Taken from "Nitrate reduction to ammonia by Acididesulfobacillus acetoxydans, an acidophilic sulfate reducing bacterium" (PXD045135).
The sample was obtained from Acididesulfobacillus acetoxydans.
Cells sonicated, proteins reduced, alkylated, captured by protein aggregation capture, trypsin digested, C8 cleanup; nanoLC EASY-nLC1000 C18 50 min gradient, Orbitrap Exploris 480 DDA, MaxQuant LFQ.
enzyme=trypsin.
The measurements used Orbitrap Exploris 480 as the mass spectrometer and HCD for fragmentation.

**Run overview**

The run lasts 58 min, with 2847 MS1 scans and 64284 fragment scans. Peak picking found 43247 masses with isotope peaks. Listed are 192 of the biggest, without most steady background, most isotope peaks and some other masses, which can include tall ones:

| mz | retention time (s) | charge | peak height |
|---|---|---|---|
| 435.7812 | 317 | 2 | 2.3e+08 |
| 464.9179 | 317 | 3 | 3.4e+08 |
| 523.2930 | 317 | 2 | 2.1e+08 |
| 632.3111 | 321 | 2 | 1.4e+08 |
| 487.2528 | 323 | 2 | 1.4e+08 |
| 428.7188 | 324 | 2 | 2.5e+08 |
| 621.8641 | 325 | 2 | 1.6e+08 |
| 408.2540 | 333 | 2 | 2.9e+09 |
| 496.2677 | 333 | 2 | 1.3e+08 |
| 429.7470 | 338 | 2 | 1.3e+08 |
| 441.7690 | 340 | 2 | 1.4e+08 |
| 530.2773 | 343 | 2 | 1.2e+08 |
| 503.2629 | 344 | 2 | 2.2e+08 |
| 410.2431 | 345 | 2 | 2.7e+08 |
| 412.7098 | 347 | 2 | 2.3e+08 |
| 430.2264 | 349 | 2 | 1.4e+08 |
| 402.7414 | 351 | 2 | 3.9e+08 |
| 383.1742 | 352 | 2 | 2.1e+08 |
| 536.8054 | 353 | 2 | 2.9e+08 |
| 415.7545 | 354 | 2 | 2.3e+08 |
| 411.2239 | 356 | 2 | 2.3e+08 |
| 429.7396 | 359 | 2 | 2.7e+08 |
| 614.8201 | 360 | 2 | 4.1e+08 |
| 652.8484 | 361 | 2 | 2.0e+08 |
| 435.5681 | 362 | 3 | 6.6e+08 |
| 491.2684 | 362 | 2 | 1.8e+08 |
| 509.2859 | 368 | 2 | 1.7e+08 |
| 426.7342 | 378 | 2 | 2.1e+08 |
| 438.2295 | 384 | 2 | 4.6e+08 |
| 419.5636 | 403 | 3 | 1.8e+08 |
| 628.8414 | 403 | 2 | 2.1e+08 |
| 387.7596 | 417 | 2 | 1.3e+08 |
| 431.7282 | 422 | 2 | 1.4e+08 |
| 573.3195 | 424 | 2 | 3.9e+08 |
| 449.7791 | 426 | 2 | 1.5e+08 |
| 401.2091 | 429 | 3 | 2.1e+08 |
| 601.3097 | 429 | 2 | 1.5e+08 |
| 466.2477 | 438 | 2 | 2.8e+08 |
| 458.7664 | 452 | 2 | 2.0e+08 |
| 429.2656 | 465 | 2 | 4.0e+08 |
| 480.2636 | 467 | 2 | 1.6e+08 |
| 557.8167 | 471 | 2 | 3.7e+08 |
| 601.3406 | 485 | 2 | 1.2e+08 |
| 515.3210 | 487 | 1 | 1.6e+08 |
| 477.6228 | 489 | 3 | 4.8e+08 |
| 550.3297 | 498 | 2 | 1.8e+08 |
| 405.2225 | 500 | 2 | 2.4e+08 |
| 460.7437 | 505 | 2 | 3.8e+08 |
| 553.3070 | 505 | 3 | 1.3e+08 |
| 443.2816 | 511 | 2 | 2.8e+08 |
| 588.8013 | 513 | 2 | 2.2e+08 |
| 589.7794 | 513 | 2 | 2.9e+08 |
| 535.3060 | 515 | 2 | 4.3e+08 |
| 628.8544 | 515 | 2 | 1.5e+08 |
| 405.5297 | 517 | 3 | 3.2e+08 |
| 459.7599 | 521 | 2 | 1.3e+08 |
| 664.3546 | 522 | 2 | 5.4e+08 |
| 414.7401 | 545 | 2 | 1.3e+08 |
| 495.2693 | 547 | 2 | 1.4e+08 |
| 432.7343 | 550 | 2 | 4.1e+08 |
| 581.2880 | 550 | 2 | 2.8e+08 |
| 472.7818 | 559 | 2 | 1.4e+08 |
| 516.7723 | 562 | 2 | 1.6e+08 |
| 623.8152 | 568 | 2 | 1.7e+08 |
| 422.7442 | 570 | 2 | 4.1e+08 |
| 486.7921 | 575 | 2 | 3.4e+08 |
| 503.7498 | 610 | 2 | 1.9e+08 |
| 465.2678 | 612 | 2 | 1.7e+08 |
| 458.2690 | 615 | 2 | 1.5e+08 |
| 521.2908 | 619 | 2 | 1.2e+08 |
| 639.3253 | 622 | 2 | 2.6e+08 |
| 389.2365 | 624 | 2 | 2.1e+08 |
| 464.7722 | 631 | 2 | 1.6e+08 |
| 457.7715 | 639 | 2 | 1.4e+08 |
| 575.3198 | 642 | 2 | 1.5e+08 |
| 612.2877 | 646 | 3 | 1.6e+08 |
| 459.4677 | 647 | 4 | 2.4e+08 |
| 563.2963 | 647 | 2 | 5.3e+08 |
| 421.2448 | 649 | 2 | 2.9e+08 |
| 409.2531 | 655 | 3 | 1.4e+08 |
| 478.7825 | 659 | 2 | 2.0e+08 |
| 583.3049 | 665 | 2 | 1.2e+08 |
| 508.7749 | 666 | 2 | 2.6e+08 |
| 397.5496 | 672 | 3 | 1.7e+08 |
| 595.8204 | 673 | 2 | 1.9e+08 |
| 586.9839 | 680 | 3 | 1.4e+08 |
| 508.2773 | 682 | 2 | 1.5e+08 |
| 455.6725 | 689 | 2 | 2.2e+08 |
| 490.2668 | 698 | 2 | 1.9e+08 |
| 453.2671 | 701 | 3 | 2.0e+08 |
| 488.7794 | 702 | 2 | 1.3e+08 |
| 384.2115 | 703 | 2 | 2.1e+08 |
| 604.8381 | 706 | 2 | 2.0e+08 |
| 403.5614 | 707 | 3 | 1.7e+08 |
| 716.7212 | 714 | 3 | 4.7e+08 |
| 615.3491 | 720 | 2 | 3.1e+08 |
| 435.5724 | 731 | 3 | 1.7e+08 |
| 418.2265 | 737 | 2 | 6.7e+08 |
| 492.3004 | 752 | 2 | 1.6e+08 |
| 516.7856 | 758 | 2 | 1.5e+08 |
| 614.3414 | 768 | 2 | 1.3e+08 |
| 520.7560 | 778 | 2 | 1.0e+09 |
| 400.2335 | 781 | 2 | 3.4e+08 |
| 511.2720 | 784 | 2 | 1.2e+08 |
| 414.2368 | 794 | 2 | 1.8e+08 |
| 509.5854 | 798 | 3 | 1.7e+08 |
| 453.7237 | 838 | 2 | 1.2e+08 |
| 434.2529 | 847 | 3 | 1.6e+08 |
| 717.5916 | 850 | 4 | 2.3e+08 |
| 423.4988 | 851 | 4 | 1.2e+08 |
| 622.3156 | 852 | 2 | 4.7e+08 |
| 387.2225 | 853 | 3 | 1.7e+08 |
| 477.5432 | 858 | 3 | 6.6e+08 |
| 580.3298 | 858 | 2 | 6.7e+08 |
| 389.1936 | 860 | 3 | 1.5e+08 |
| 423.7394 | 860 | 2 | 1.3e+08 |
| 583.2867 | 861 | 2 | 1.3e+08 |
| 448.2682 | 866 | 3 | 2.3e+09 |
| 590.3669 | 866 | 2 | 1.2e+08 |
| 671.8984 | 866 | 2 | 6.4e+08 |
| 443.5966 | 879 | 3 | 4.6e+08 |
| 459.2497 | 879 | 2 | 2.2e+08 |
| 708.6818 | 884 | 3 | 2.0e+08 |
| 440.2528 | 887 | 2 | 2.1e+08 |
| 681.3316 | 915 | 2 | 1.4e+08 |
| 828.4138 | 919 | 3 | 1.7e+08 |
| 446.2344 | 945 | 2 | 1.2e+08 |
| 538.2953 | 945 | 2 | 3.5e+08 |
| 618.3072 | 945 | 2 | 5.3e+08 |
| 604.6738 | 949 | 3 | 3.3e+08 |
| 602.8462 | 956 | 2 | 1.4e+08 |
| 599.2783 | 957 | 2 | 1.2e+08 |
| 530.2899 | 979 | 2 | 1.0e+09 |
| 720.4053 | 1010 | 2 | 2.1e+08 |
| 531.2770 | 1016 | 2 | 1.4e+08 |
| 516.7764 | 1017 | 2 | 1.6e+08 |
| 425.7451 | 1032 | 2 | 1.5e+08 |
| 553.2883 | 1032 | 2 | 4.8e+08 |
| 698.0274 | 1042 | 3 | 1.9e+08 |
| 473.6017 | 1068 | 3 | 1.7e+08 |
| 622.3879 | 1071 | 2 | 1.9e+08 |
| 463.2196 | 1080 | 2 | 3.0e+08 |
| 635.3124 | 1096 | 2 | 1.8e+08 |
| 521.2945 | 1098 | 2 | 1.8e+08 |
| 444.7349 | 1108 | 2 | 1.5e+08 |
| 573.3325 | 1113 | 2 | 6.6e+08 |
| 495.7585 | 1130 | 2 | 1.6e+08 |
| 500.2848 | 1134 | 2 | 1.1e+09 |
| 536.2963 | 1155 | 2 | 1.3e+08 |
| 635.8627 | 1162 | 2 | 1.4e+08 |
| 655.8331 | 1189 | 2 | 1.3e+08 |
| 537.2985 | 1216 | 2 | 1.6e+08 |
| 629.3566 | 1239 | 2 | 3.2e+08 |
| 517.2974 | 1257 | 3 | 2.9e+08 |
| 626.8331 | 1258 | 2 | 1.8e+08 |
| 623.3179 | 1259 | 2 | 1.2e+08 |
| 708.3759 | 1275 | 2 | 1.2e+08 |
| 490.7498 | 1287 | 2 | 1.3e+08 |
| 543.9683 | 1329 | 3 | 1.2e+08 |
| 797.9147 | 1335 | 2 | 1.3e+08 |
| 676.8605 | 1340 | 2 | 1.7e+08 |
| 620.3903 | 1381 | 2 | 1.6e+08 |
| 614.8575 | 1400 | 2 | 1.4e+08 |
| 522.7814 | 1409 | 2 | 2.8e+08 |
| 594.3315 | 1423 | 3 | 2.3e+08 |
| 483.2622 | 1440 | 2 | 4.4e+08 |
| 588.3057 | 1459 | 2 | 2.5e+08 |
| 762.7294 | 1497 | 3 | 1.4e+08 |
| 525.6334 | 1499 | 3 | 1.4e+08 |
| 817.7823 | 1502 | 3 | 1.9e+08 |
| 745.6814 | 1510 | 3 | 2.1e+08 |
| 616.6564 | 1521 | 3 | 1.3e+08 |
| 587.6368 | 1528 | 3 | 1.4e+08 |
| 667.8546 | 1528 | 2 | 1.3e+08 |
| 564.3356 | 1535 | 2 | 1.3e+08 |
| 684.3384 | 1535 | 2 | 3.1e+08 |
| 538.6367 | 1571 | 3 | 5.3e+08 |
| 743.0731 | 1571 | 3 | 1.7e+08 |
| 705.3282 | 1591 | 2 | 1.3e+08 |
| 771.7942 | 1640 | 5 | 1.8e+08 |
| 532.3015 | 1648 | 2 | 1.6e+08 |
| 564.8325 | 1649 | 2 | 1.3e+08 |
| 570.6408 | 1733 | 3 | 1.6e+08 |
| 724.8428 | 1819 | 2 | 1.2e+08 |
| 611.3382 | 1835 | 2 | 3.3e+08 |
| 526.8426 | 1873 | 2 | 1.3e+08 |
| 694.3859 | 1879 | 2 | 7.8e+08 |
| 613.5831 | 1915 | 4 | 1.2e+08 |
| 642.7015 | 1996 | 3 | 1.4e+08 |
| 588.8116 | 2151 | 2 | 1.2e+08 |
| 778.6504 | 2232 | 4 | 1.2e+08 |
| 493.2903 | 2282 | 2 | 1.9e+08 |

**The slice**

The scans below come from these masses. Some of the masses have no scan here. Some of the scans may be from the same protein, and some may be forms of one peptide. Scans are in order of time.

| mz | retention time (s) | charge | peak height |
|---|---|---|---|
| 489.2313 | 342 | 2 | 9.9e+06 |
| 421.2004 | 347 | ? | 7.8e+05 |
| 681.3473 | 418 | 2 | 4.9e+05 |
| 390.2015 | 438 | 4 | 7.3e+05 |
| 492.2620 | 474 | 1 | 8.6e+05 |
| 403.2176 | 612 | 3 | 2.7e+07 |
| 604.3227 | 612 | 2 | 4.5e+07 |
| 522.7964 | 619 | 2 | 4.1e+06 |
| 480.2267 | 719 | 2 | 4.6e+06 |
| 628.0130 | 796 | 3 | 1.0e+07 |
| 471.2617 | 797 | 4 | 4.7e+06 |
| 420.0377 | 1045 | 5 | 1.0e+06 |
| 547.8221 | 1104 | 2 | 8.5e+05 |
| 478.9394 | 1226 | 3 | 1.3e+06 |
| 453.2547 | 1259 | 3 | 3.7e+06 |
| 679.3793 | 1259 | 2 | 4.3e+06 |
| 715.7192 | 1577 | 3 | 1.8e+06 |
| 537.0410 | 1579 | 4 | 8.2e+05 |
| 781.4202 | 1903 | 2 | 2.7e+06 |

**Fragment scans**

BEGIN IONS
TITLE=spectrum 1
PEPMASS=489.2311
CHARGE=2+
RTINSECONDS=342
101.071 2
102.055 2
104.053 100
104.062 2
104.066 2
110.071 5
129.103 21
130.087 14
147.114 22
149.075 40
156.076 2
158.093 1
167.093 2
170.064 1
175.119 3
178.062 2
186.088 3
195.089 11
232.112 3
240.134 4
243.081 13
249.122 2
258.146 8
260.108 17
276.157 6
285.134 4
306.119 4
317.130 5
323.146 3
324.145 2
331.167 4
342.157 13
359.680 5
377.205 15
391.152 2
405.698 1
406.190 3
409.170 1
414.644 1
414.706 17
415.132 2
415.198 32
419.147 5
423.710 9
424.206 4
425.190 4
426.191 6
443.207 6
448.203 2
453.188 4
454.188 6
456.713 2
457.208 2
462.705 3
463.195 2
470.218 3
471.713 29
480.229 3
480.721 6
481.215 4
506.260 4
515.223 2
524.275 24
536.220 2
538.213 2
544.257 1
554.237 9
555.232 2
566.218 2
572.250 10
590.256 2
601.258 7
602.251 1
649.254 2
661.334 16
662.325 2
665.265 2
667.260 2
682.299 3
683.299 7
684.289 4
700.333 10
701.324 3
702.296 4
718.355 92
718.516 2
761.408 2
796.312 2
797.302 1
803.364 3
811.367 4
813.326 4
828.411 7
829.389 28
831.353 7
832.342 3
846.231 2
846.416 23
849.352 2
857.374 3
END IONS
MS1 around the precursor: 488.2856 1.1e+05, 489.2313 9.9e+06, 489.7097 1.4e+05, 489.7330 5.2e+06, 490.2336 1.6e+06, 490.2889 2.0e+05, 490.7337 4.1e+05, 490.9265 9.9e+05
Best hit: MQGHFTEK (99%)
Protein: ATP-dependent Clp protease ATP-binding subunit signature (DEACI_0692, A0A8S0VVS2)
Matched peaks:
101.071: Q immonium
102.055: E immonium
104.053: M immonium
110.071: H immonium
129.103: y1-H2O
130.087: y1-NH3
147.114: y1
158.093: internal QG-CO
167.093: internal GH-CO
186.088: internal QG
195.089: internal GH
232.112: a2
243.081: b2-NH3
258.146: y2-H2O
260.108: b2
276.157: y2
285.134: internal HF
317.130: b3
323.146: internal QGH
331.167: y5++
342.157: internal GHF
359.680: y6++
377.205: y3
414.706: y7-H2O++
415.198: y7-NH3++
423.710: y7++
426.191: a4
443.207: internal GHFT
454.188: b4
470.218: internal QGHF
480.229: p-H2O++
480.721: p-NH3++
506.260: y4-H2O
524.275: y4
601.258: b5
661.334: y5
684.289: b6-H2O
701.324: y6-NH3
718.355: y6
828.411: y7-H2O
829.389: y7-NH3
831.353: b7
846.416: y7

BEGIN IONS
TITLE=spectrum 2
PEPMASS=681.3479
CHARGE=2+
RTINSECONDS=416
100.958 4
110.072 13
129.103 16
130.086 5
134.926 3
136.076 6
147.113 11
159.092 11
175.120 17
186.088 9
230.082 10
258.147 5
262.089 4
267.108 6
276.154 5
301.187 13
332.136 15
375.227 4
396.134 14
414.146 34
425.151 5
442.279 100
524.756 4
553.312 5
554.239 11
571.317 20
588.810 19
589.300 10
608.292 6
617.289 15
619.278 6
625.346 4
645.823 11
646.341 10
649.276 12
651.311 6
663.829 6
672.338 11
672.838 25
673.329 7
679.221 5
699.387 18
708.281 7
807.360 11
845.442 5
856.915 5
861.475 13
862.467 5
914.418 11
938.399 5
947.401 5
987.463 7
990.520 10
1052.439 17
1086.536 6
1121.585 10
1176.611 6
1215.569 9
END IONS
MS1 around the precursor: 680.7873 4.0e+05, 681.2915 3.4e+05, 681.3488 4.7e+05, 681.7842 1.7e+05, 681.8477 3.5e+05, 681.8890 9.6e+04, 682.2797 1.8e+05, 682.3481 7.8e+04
Best hit: ANWESKRDVEK (99%)
Protein: ATP-dependent Clp protease ATP-binding subunit signature (DEACI_0692, A0A8S0VVS2)
Matched peaks:
129.103: y1-H2O
130.086: y1-NH3
147.113: y1
159.092: W immonium
186.088: b2
258.147: y2-H2O
276.154: y2
375.227: y3
588.810: y9++
608.292: b10++
645.823: y10++
646.341: y5
672.338: p-H2O++
672.838: p-NH3++
861.475: y7
987.463: b8
990.520: y8
1086.536: b9
1176.611: y9
1215.569: b10

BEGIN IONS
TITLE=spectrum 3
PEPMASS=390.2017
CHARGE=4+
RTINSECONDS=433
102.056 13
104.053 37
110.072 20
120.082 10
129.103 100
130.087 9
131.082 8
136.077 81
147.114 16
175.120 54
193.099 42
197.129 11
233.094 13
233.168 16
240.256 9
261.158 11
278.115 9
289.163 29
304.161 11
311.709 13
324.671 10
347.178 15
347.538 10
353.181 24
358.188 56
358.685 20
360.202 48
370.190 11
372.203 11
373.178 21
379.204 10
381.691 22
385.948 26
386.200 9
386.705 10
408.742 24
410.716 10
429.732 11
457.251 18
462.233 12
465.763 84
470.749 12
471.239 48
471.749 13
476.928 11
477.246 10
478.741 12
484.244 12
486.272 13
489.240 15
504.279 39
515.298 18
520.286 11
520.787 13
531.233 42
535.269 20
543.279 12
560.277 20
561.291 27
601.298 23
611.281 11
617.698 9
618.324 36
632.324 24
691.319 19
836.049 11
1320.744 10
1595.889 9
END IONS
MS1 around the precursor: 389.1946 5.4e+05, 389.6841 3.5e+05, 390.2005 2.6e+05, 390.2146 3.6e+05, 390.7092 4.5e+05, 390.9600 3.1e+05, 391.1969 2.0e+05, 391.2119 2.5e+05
Best hit: KKEDTHKMAEANR (99%)
Protein: Small ribosomal subunit protein uS7 (rpsG, A0A8S0XVA0)
Matched peaks:
102.056: E immonium
104.053: M immonium
110.072: H immonium
129.103: b2++
175.120: y1
289.163: y2
353.181: y9+++
360.202: y3
370.190: b6++
385.948: p-NH3++++
386.200: p-NH3++++ 13C
471.239: y4-H2O
478.741: y8++
484.244: b4-NH3
489.240: y4
535.269: b9++
560.277: y5
691.319: y6

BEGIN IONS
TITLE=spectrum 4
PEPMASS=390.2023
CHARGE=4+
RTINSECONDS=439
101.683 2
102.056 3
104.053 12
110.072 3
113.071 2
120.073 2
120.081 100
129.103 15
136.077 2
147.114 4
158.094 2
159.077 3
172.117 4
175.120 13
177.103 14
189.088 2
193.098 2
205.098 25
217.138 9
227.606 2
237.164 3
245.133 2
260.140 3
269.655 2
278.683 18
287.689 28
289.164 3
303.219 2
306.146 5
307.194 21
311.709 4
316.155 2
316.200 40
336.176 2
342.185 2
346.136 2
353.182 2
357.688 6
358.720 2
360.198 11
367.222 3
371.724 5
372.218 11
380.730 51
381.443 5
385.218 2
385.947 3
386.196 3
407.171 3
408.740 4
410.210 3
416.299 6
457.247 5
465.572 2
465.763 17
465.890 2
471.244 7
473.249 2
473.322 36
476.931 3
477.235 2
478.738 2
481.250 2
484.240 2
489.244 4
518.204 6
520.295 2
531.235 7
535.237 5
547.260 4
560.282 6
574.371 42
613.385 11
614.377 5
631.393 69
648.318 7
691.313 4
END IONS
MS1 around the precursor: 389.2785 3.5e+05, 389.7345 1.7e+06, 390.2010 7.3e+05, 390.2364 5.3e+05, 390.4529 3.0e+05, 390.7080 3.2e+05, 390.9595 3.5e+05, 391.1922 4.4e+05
Same precursor as scan 3 and at about the same time. Shared peaks include scan 3's b2++, y1, y2, y3, y4, y5, y8++ and y9+++.
Best hit: KKEDTHKMAEANR (90%)
Protein: Small ribosomal subunit protein uS7 (rpsG, A0A8S0XVA0)
Matched peaks:
102.056: E immonium
104.053: M immonium
110.072: H immonium
129.103: b2++
158.094: y1-NH3
175.120: y1
289.164: y2
353.182: y9+++
360.198: y3
385.947: p-NH3++++
386.196: p-NH3++++ 13C
410.210: y7++
477.235: y12+++
478.738: y8++
484.240: b4-NH3
489.244: y4
560.282: y5

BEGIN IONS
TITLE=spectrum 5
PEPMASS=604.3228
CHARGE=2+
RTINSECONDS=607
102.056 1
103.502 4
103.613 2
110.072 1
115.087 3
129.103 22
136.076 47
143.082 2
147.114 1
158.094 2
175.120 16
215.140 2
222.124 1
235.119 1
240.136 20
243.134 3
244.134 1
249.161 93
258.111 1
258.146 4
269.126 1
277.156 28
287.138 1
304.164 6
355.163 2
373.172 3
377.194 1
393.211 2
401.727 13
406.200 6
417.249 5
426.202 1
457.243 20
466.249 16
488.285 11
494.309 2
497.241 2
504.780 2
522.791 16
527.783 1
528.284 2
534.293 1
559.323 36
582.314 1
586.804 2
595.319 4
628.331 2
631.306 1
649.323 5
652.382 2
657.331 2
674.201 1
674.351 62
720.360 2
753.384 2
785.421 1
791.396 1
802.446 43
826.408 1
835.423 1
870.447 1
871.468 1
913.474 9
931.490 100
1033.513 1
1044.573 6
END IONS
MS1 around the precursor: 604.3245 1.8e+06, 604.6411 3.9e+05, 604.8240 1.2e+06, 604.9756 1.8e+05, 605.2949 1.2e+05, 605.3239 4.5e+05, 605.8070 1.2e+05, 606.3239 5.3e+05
Best hit: YIEKDAALER (99%)
Protein: ATP-dependent Clp protease ATP-binding subunit signature (DEACI_0692, A0A8S0VVS2)
Matched peaks:
102.056: E immonium
115.087: internal AA-CO
136.076: Y immonium
143.082: internal AA
158.094: y1-NH3
175.120: y1
215.140: internal IE-CO
240.136: internal EK-H2O
243.134: internal IE
249.161: a2
258.111: internal DAA
258.146: internal EK
277.156: b2
287.138: y2-NH3
304.164: y2
355.163: internal EKD-H2O
373.172: internal EKD
393.211: y7-NH3++
401.727: y7++
406.200: b3
417.249: y3
457.243: y8-H2O++
466.249: y8++
488.285: y4
522.791: y9++
534.293: b4
559.323: y5
595.319: p-H2O++
631.306: b5-H2O
649.323: b5
674.351: y6
720.360: b6
785.421: y7-NH3
791.396: b7
802.446: y7
913.474: y8-H2O
931.490: y8
1044.573: y9

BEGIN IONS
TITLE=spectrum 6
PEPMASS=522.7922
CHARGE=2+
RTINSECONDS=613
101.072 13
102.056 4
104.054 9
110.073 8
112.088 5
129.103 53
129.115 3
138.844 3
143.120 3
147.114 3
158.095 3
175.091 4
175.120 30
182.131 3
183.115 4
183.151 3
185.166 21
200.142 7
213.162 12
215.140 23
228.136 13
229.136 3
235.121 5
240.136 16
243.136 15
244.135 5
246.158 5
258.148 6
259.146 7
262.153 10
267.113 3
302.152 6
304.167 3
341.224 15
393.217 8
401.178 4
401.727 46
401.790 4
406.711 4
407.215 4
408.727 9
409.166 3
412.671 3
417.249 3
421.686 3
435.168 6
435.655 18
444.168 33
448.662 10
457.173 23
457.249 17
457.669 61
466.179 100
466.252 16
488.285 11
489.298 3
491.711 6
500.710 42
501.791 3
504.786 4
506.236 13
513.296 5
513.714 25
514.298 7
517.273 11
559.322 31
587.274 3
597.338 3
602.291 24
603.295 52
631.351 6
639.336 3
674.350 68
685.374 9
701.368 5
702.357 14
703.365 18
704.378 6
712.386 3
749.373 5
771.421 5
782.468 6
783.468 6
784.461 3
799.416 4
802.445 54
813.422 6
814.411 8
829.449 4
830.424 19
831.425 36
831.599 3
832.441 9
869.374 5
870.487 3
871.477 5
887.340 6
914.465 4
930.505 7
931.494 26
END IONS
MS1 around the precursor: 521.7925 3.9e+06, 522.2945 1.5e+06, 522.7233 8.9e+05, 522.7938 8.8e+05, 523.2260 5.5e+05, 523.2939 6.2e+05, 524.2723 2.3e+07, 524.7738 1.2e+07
Compared with scan 5, this peptide measures about 163.06 Da lighter. Shared peaks include scan 5's y3, y4, y5, y6, y7, y7++, y8 and y8++. Shifted by that mass: scan 5's b3 to 243.136 (b2 here).
Best hit: IEKDAALER (99%)
Protein: ATP-dependent Clp protease ATP-binding subunit signature (DEACI_0692, A0A8S0VVS2)
Matched peaks:
102.056: E immonium
112.088: R-NH3 immonium
129.115: R immonium
158.095: y1-NH3
175.120: y1
215.140: a2
235.121: b4-NH3++
243.136: b2
304.167: y2
393.217: y7-NH3++
401.727: y7++
417.249: y3
457.249: y8-H2O++
466.252: y8++
488.285: y4
559.322: y5
674.350: y6
802.445: y7
914.465: y8-NH3
931.494: y8

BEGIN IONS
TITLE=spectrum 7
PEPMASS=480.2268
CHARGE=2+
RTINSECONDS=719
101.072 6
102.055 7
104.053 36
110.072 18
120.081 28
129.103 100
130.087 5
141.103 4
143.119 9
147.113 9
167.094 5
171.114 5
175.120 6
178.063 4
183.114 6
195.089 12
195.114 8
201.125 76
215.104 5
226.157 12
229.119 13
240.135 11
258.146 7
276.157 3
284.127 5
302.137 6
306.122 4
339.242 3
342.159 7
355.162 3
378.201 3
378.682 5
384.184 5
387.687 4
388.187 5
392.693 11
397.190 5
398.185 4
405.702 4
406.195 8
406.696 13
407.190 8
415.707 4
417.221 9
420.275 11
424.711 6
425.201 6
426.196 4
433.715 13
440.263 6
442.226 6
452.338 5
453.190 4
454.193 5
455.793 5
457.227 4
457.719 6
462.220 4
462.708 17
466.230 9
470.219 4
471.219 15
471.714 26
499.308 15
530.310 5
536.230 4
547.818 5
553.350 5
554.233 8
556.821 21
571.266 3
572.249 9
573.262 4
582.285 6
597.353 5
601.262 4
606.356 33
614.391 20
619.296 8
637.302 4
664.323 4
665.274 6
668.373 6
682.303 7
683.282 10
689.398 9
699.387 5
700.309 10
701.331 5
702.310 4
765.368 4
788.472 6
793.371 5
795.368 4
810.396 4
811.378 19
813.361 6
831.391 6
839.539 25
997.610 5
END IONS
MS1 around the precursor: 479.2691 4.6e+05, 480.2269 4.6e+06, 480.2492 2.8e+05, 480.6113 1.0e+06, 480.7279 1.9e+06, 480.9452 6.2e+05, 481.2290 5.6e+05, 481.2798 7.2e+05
Best hit: MQGHFTE(-18.01)K (40%)
Protein: ATP-dependent Clp protease ATP-binding subunit signature (DEACI_0692, A0A8S0VVS2), if the peptide is right
Matched peaks:
101.072: Q immonium
104.053: M immonium
110.072: H immonium
120.081: F immonium
129.103: y1-H2O
130.087: y1-NH3
147.113: y1
240.135: y2-H2O
258.146: y2
342.159: y6-NH3++
405.702: y7-H2O++
406.195: y7-NH3++
426.196: a4
454.193: b4
470.219: internal QGHF
471.219: p-H2O++
471.714: p-NH3++
573.262: a5
601.262: b5
702.310: b6
810.396: y7-H2O
811.378: y7-NH3

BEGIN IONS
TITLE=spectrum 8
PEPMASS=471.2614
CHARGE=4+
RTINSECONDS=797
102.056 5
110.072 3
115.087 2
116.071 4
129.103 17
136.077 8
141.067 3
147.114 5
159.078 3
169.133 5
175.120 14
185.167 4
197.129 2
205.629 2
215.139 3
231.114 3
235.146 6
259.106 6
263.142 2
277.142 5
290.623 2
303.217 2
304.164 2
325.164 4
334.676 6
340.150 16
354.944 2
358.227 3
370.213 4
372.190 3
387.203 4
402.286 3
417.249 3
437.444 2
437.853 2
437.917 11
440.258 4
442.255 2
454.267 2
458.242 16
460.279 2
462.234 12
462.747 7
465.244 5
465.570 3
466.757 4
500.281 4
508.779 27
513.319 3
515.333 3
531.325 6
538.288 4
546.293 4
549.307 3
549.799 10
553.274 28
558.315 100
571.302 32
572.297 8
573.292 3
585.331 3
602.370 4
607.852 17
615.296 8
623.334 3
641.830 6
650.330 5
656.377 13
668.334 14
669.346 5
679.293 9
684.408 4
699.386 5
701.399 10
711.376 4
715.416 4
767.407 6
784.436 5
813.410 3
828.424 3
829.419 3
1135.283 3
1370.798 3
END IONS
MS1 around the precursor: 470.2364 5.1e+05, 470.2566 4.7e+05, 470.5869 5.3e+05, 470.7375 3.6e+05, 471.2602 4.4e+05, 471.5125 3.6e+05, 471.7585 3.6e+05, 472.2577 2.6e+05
Best hit: EGRLDPVVGREKEIER (99%)
Protein: ATP-dependent Clp protease ATP-binding subunit signature (DEACI_0692, A0A8S0VVS2)
Matched peaks:
102.056: a1
159.078: a2
169.133: internal PV-CO
175.120: y1
197.129: internal PV
277.142: b5-H2O++
304.164: y2
325.164: b3-H2O
334.676: b6++
417.249: y3
437.917: y11+++
466.757: p-H2O++++
508.779: y8++
546.293: y4
549.307: y9-H2O++
549.799: y9-NH3++
553.274: b5-H2O
558.315: y9++
607.852: y10++
650.330: b6-H2O
656.377: y11++
668.334: b6
767.407: b7

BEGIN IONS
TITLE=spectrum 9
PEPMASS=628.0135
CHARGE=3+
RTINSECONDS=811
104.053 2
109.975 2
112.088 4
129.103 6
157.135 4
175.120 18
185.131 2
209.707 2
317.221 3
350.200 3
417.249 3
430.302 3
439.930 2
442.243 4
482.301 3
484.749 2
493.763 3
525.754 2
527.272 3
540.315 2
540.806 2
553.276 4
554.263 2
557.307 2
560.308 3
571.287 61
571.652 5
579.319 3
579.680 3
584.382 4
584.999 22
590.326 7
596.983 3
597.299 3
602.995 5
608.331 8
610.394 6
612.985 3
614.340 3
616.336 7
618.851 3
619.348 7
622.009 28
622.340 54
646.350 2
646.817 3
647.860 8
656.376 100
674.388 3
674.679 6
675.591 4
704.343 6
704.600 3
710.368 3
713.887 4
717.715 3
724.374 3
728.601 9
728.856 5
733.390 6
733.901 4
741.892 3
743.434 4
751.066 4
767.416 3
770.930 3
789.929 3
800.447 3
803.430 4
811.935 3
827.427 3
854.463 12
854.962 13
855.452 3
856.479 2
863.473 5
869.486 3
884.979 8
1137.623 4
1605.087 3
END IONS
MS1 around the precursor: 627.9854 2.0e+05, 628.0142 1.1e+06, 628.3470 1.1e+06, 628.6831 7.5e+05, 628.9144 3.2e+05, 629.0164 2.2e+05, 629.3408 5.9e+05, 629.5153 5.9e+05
The same neutral mass as scan 8, at another charge and at about the same time. Recurring here: scan 8's b7, y1, y3 and y11++.
Best hit: EGRLDPVVGREKEIER (99%)
Protein: ATP-dependent Clp protease ATP-binding subunit signature (DEACI_0692, A0A8S0VVS2)
Matched peaks:
112.088: R-NH3 immonium
175.120: y1
417.249: y3
442.243: internal GRLD
540.315: b10++
553.276: b5-H2O
554.263: b5-NH3
571.287: b5
584.999: y15+++
622.009: p-H2O+++
622.340: p-NH3+++
647.860: y11-NH3++
656.376: y11++
674.388: y5
713.887: y12++
733.390: b13++
767.416: b7
789.929: b14++
803.430: y6
854.463: b15++
854.962: b15++ 13C

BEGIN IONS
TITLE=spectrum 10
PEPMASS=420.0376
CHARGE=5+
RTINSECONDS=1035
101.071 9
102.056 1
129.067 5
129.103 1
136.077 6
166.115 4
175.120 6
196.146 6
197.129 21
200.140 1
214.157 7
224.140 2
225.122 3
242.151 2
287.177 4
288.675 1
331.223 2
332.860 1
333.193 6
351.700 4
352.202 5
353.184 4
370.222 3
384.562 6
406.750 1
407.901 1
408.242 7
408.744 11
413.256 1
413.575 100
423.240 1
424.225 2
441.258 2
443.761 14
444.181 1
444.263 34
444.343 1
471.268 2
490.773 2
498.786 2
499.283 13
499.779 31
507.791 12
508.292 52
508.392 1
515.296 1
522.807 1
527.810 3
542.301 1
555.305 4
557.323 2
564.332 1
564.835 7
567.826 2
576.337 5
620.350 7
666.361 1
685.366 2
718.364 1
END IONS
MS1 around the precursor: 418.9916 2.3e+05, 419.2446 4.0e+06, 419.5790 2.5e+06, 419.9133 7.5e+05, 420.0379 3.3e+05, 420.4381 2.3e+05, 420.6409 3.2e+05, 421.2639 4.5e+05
Best hit: RVGGANYQVPIEVRPERR (90%)
Protein: Small ribosomal subunit protein uS7 (rpsG, A0A8S0XVA0)
Matched peaks:
101.071: Q immonium
102.056: E immonium
136.077: Y immonium
166.115: y2++
175.120: y1
331.223: y2
370.222: b4
384.562: y9+++
406.750: y6++
423.240: b5-H2O
424.225: b5-NH3
441.258: b5
471.268: y7++
527.810: y8++
555.305: b6
557.323: y4
567.826: y9-NH3++
576.337: y9++
718.364: b7

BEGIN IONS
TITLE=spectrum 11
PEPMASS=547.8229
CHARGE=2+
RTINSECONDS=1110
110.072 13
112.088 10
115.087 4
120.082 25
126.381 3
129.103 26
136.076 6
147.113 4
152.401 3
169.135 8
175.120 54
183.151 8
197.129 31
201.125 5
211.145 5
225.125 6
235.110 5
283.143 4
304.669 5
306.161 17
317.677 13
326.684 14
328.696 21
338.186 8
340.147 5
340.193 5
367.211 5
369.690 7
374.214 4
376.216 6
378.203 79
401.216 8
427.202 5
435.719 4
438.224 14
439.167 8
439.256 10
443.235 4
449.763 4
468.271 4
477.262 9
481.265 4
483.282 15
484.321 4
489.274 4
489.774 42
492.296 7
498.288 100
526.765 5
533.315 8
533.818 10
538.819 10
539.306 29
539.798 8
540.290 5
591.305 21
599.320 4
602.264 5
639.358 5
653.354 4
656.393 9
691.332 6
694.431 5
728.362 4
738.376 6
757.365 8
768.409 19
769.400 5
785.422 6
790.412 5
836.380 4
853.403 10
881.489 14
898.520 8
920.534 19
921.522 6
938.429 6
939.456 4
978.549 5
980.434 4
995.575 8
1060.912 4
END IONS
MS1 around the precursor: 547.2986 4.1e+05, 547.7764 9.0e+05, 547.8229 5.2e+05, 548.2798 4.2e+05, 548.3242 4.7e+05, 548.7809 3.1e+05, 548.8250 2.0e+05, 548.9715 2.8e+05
Best hit: VPIEVRPER (99%)
Protein: Small ribosomal subunit protein uS7 (rpsG, A0A8S0XVA0)
Matched peaks:
112.088: R-NH3 immonium
169.135: a2
175.120: y1
183.151: internal PI-CO
197.129: b2
211.145: internal PI
328.696: y5++
401.216: y3
439.256: b4
449.763: y7++
489.274: y8-H2O++
489.774: y8-NH3++
498.288: y8++
538.819: p-H2O++
539.306: p-NH3++
540.290: y4-NH3
639.358: y5-NH3
656.393: y5
694.431: b6
768.409: y6-NH3
785.422: y6
881.489: y7-NH3
898.520: y7
920.534: b8
978.549: y8-NH3
995.575: y8

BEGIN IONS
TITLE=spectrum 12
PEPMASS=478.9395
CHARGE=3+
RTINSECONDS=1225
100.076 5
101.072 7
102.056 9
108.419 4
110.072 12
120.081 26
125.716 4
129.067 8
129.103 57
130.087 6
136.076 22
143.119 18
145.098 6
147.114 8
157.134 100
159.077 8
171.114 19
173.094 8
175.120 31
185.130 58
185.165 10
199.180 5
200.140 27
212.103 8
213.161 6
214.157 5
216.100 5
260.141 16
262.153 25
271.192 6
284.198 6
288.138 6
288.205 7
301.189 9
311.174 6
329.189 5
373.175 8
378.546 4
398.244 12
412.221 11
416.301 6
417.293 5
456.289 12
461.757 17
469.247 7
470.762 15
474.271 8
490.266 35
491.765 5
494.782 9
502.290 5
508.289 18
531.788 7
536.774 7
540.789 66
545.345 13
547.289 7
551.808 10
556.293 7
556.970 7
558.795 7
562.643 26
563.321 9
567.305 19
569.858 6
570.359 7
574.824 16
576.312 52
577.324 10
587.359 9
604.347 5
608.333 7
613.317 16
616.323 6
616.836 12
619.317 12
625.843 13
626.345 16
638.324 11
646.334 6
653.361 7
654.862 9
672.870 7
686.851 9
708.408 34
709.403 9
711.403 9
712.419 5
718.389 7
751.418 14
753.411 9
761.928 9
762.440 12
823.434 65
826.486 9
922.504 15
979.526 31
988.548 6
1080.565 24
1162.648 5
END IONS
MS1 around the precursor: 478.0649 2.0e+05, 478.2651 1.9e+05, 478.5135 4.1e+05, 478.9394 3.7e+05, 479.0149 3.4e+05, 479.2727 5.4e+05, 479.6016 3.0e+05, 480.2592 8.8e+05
Best hit: ALVATGVDYEKIR (99%)
Protein: ATP-dependent Clp protease ATP-binding subunit signature (DEACI_0692, A0A8S0VVS2)
Matched peaks:
102.056: E immonium
136.076: Y immonium
143.119: internal VA-CO
145.098: internal AT-CO
157.134: a2
159.077: internal TG
171.114: internal VA
173.094: internal AT
175.120: y1
185.130: b2
185.165: internal LV-CO
200.140: y3-NH3++
213.161: internal LV
284.198: b3
288.205: y2
373.175: internal TGVD
412.221: y6++
416.301: y3
456.289: b5
461.757: y7++
490.266: y8++
531.788: y9-H2O++
540.789: y9++
545.345: y4
567.305: y10-H2O++
576.312: y10++
616.836: y11-H2O++
625.843: y11++
626.345: y11++ 13C
708.408: y5
823.434: y6
922.504: y7
979.526: y8
1080.565: y9

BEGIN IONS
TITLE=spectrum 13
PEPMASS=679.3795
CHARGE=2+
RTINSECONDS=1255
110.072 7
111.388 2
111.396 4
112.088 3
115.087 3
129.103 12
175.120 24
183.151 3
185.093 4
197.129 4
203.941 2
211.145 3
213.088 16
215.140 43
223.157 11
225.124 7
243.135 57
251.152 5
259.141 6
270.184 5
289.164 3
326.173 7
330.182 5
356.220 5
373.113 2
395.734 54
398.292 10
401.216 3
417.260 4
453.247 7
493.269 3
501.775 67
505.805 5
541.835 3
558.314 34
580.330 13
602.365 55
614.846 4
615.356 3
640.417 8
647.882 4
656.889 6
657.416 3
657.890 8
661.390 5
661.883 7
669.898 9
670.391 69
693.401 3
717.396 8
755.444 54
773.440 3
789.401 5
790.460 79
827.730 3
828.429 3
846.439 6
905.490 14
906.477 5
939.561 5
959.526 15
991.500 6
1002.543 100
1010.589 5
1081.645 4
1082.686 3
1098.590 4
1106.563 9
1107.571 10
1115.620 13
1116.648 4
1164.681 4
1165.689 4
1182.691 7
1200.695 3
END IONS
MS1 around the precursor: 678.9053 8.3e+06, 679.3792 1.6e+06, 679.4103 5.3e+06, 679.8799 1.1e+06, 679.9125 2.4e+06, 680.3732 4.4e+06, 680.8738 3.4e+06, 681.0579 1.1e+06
Best hit: EILPDPIYKNR (99%)
Protein: Small ribosomal subunit protein uS7 (rpsG, A0A8S0XVA0)
Matched peaks:
112.088: R-NH3 immonium
175.120: y1
183.151: internal LP-CO
185.093: internal PD-CO
211.145: internal LP
213.088: internal PD
215.140: a2
225.124: b2-H2O
243.135: b2
289.164: y2
326.173: internal LPD
356.220: b3
395.734: y6++
417.260: y3
453.247: y7++
501.775: y8++
558.314: y9++
580.330: y4
693.401: y5
773.440: y6-NH3
790.460: y6
905.490: y7
1002.543: y8
1098.590: y9-NH3
1115.620: y9
Another precursor seems to contribute: KLRIEDALAATR (2+), giving b3 398.292, y6 602.365, b5 640.417, y7 717.396, b6 755.444, y8 846.439, b8 939.561, y9 959.526, b10 1081.645, b11 1182.691

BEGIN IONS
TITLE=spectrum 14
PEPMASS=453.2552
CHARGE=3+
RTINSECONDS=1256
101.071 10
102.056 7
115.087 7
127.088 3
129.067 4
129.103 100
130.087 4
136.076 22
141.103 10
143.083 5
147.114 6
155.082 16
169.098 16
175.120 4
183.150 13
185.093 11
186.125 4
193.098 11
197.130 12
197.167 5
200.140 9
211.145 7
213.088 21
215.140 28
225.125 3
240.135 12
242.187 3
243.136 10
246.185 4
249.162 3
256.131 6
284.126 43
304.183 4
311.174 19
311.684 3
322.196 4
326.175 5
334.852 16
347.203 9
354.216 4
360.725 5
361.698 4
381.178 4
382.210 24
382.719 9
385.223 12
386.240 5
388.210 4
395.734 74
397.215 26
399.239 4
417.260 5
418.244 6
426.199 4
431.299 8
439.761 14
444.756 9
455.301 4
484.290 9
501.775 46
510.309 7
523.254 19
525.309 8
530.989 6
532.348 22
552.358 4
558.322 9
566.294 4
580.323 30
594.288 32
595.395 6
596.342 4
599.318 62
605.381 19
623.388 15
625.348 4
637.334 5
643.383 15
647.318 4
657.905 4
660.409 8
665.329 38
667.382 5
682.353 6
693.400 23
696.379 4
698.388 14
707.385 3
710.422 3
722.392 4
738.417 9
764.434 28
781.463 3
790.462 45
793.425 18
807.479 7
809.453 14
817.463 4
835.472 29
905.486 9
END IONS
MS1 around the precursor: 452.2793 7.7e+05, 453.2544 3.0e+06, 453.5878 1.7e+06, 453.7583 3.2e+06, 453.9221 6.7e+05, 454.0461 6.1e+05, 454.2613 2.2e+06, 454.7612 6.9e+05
The same neutral mass as scan 13, at another charge and at about the same time. Recurring here: that scan's y1, y3, y4, y6, y6++, y7, y8++ and y9++.
Best hit: EILPDPIYKNR (99%)
Protein: Small ribosomal subunit protein uS7 (rpsG, A0A8S0XVA0)
Matched peaks:
102.056: a1
136.076: Y immonium
175.120: y1
215.140: a2
225.125: b2-H2O
243.136: b2
326.175: internal LPD
334.852: y8+++
395.734: y6++
417.260: y3
501.775: y8++
558.322: y9++
580.323: y4
790.462: y6
905.486: y7
Another precursor seems to contribute: RIDVDVQTGKVK (3+), giving y1 147.114, y2 246.185, b3 385.223, y4 431.299, b4 484.290, y5 532.348, b5 599.318, y6 660.409, b6 698.388

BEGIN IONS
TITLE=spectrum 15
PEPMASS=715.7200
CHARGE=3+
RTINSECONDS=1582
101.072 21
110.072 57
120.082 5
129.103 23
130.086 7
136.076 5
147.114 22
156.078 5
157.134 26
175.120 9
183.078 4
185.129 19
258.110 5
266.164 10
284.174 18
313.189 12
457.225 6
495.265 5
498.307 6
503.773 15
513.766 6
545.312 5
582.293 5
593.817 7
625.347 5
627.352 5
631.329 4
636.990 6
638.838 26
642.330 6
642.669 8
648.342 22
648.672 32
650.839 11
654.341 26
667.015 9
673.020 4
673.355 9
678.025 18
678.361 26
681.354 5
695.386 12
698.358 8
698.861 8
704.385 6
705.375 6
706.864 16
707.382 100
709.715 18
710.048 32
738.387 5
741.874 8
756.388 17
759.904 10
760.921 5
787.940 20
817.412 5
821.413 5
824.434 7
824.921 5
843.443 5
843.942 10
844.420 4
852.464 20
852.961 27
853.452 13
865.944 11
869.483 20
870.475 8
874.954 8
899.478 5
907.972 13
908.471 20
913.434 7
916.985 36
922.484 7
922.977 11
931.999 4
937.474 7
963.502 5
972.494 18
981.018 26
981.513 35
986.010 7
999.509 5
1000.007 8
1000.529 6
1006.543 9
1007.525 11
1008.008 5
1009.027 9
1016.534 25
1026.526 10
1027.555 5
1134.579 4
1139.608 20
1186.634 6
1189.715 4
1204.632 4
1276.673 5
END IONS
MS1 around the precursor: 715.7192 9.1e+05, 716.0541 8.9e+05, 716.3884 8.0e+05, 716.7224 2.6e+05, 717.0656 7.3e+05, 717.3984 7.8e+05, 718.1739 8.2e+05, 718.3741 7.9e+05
Best hit: LAQEEGERLLHLEETLHK (99%)
Protein: ATP-dependent Clp protease ATP-binding subunit signature (DEACI_0692, A0A8S0VVS2)
Matched peaks:
101.072: Q immonium
110.072: H immonium
129.103: y1-H2O
130.086: y1-NH3
147.114: y1
157.134: a2
185.129: b2
258.110: internal QE
266.164: y2-H2O
284.174: y2
313.189: b3
457.225: b8++
495.265: y8-NH3++
498.307: y4
503.773: y8++
513.766: b9++
627.352: y5
638.838: b11++
654.341: y16+++
678.025: y17+++
678.361: y17+++ 13C
695.386: b12++
709.715: p-H2O+++
710.048: p-NH3+++
738.387: y6-H2O
756.388: y6
759.904: b13++
787.940: y13++
824.434: b14++
843.942: y14-NH3++
852.464: y14++
852.961: y14++ 13C
865.944: b15-H2O++
869.483: y7
874.954: b15++
907.972: y15-H2O++
908.471: y15-NH3++
913.434: b8
916.985: y15++
922.484: b16-H2O++
922.977: b16-NH3++
972.494: y16-NH3++
981.018: y16++
981.513: y16++ 13C
1000.007: b17++
1006.543: y8
1007.525: y17-H2O++
1008.008: y17-NH3++
1016.534: y17++
1026.526: b9
1139.608: b10
1276.673: b11

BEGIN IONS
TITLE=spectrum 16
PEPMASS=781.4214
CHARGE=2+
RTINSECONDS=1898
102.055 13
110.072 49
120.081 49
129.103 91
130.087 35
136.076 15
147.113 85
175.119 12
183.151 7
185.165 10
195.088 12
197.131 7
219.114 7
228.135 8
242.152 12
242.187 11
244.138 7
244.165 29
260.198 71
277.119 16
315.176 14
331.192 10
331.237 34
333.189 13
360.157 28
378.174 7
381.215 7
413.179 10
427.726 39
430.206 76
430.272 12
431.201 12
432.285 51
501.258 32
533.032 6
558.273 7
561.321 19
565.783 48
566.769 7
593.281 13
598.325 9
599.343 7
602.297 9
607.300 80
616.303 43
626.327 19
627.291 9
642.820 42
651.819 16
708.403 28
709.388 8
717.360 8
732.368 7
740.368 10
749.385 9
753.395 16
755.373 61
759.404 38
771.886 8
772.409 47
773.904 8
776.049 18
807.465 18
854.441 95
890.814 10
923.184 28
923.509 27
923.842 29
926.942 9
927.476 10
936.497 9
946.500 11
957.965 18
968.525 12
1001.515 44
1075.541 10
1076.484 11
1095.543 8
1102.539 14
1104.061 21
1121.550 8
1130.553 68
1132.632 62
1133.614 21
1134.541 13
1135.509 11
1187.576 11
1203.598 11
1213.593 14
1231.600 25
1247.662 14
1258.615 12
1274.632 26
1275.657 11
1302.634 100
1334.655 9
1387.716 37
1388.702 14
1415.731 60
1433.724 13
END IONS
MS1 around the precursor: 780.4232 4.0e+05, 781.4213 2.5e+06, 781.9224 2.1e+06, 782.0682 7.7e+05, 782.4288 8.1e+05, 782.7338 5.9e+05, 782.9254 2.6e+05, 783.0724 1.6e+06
Best hit: TGRDPVEVFETALK (99%)
Protein: Small ribosomal subunit protein uS7 (rpsG, A0A8S0XVA0)
Matched peaks:
102.055: E immonium
120.081: F immonium
129.103: y1-H2O
130.087: y1-NH3
147.113: y1
197.131: internal PV
242.187: y2-H2O
260.198: y2
277.119: internal FE
315.176: b3
331.237: y3
413.179: b4-NH3
427.726: b8++
430.206: b4
432.285: y4
501.258: b9++
561.321: y5
565.783: b10++
607.300: b11-H2O++
616.303: b11++
626.327: b6
642.820: b12-H2O++
651.819: b12++
708.403: y6
755.373: b7
772.409: p-H2O++
807.465: y7
854.441: b8
936.497: y8
1001.515: b9
1130.553: b10
1132.632: y10
1213.593: b11-H2O
1231.600: b11
1247.662: y11
1302.634: b12
1415.731: b13

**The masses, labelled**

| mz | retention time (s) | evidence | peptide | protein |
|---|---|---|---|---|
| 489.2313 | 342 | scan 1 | MQGHFTEK | ATP-dependent Clp protease ATP-binding subunit signature (A0A8S0VVS2) |
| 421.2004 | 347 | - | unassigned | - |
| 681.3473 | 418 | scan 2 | ANWESKRDVEK | ATP-dependent Clp protease ATP-binding subunit signature (A0A8S0VVS2) |
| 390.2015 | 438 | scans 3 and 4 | KKEDTHKMAEANR | rpsG |
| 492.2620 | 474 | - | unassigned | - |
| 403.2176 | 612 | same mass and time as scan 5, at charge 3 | YIEKDAALER | ATP-dependent Clp protease ATP-binding subunit signature (A0A8S0VVS2) |
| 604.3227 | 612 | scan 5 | YIEKDAALER | ATP-dependent Clp protease ATP-binding subunit signature (A0A8S0VVS2) |
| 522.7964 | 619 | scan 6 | IEKDAALER | ATP-dependent Clp protease ATP-binding subunit signature (A0A8S0VVS2) |
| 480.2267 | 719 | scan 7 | MQGHFTE(-18.01)K (only a guess) | ATP-dependent Clp protease ATP-binding subunit signature (A0A8S0VVS2), if the peptide is right |
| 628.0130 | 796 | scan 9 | EGRLDPVVGREKEIER | ATP-dependent Clp protease ATP-binding subunit signature (A0A8S0VVS2) |
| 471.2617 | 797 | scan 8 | EGRLDPVVGREKEIER | ATP-dependent Clp protease ATP-binding subunit signature (A0A8S0VVS2) |
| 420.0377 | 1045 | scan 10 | RVGGANYQVPIEVRPERR | rpsG |
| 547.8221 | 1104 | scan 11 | VPIEVRPER | rpsG |
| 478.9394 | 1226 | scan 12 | ALVATGVDYEKIR | ATP-dependent Clp protease ATP-binding subunit signature (A0A8S0VVS2) |
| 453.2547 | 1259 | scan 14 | EILPDPIYKNR | rpsG |
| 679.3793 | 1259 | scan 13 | EILPDPIYKNR | rpsG |
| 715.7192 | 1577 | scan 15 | LAQEEGERLLHLEETLHK | ATP-dependent Clp protease ATP-binding subunit signature (A0A8S0VVS2) |
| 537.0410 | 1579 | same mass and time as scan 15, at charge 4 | LAQEEGERLLHLEETLHK | ATP-dependent Clp protease ATP-binding subunit signature (A0A8S0VVS2) |
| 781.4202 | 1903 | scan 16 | TGRDPVEVFETALK | rpsG |

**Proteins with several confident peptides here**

- Scans 1, 2, 5, 6, 8, 9, 12 and 15: 7 peptides of ATP-dependent Clp protease ATP-binding subunit signature (DEACI_0692, A0A8S0VVS2). These scans cover residues 1-8, 48-60, 185-200, 332-341, 467-477 and 500-517 of its 815 residues. Scan 7 may belong here too.
- Scans 3, 4, 10, 11, 13, 14 and 16: 5 peptides of Small ribosomal subunit protein uS7 (rpsG, A0A8S0XVA0). These scans cover residues 11-21, 54-67, 79-96 and 137-149 of its 156 residues.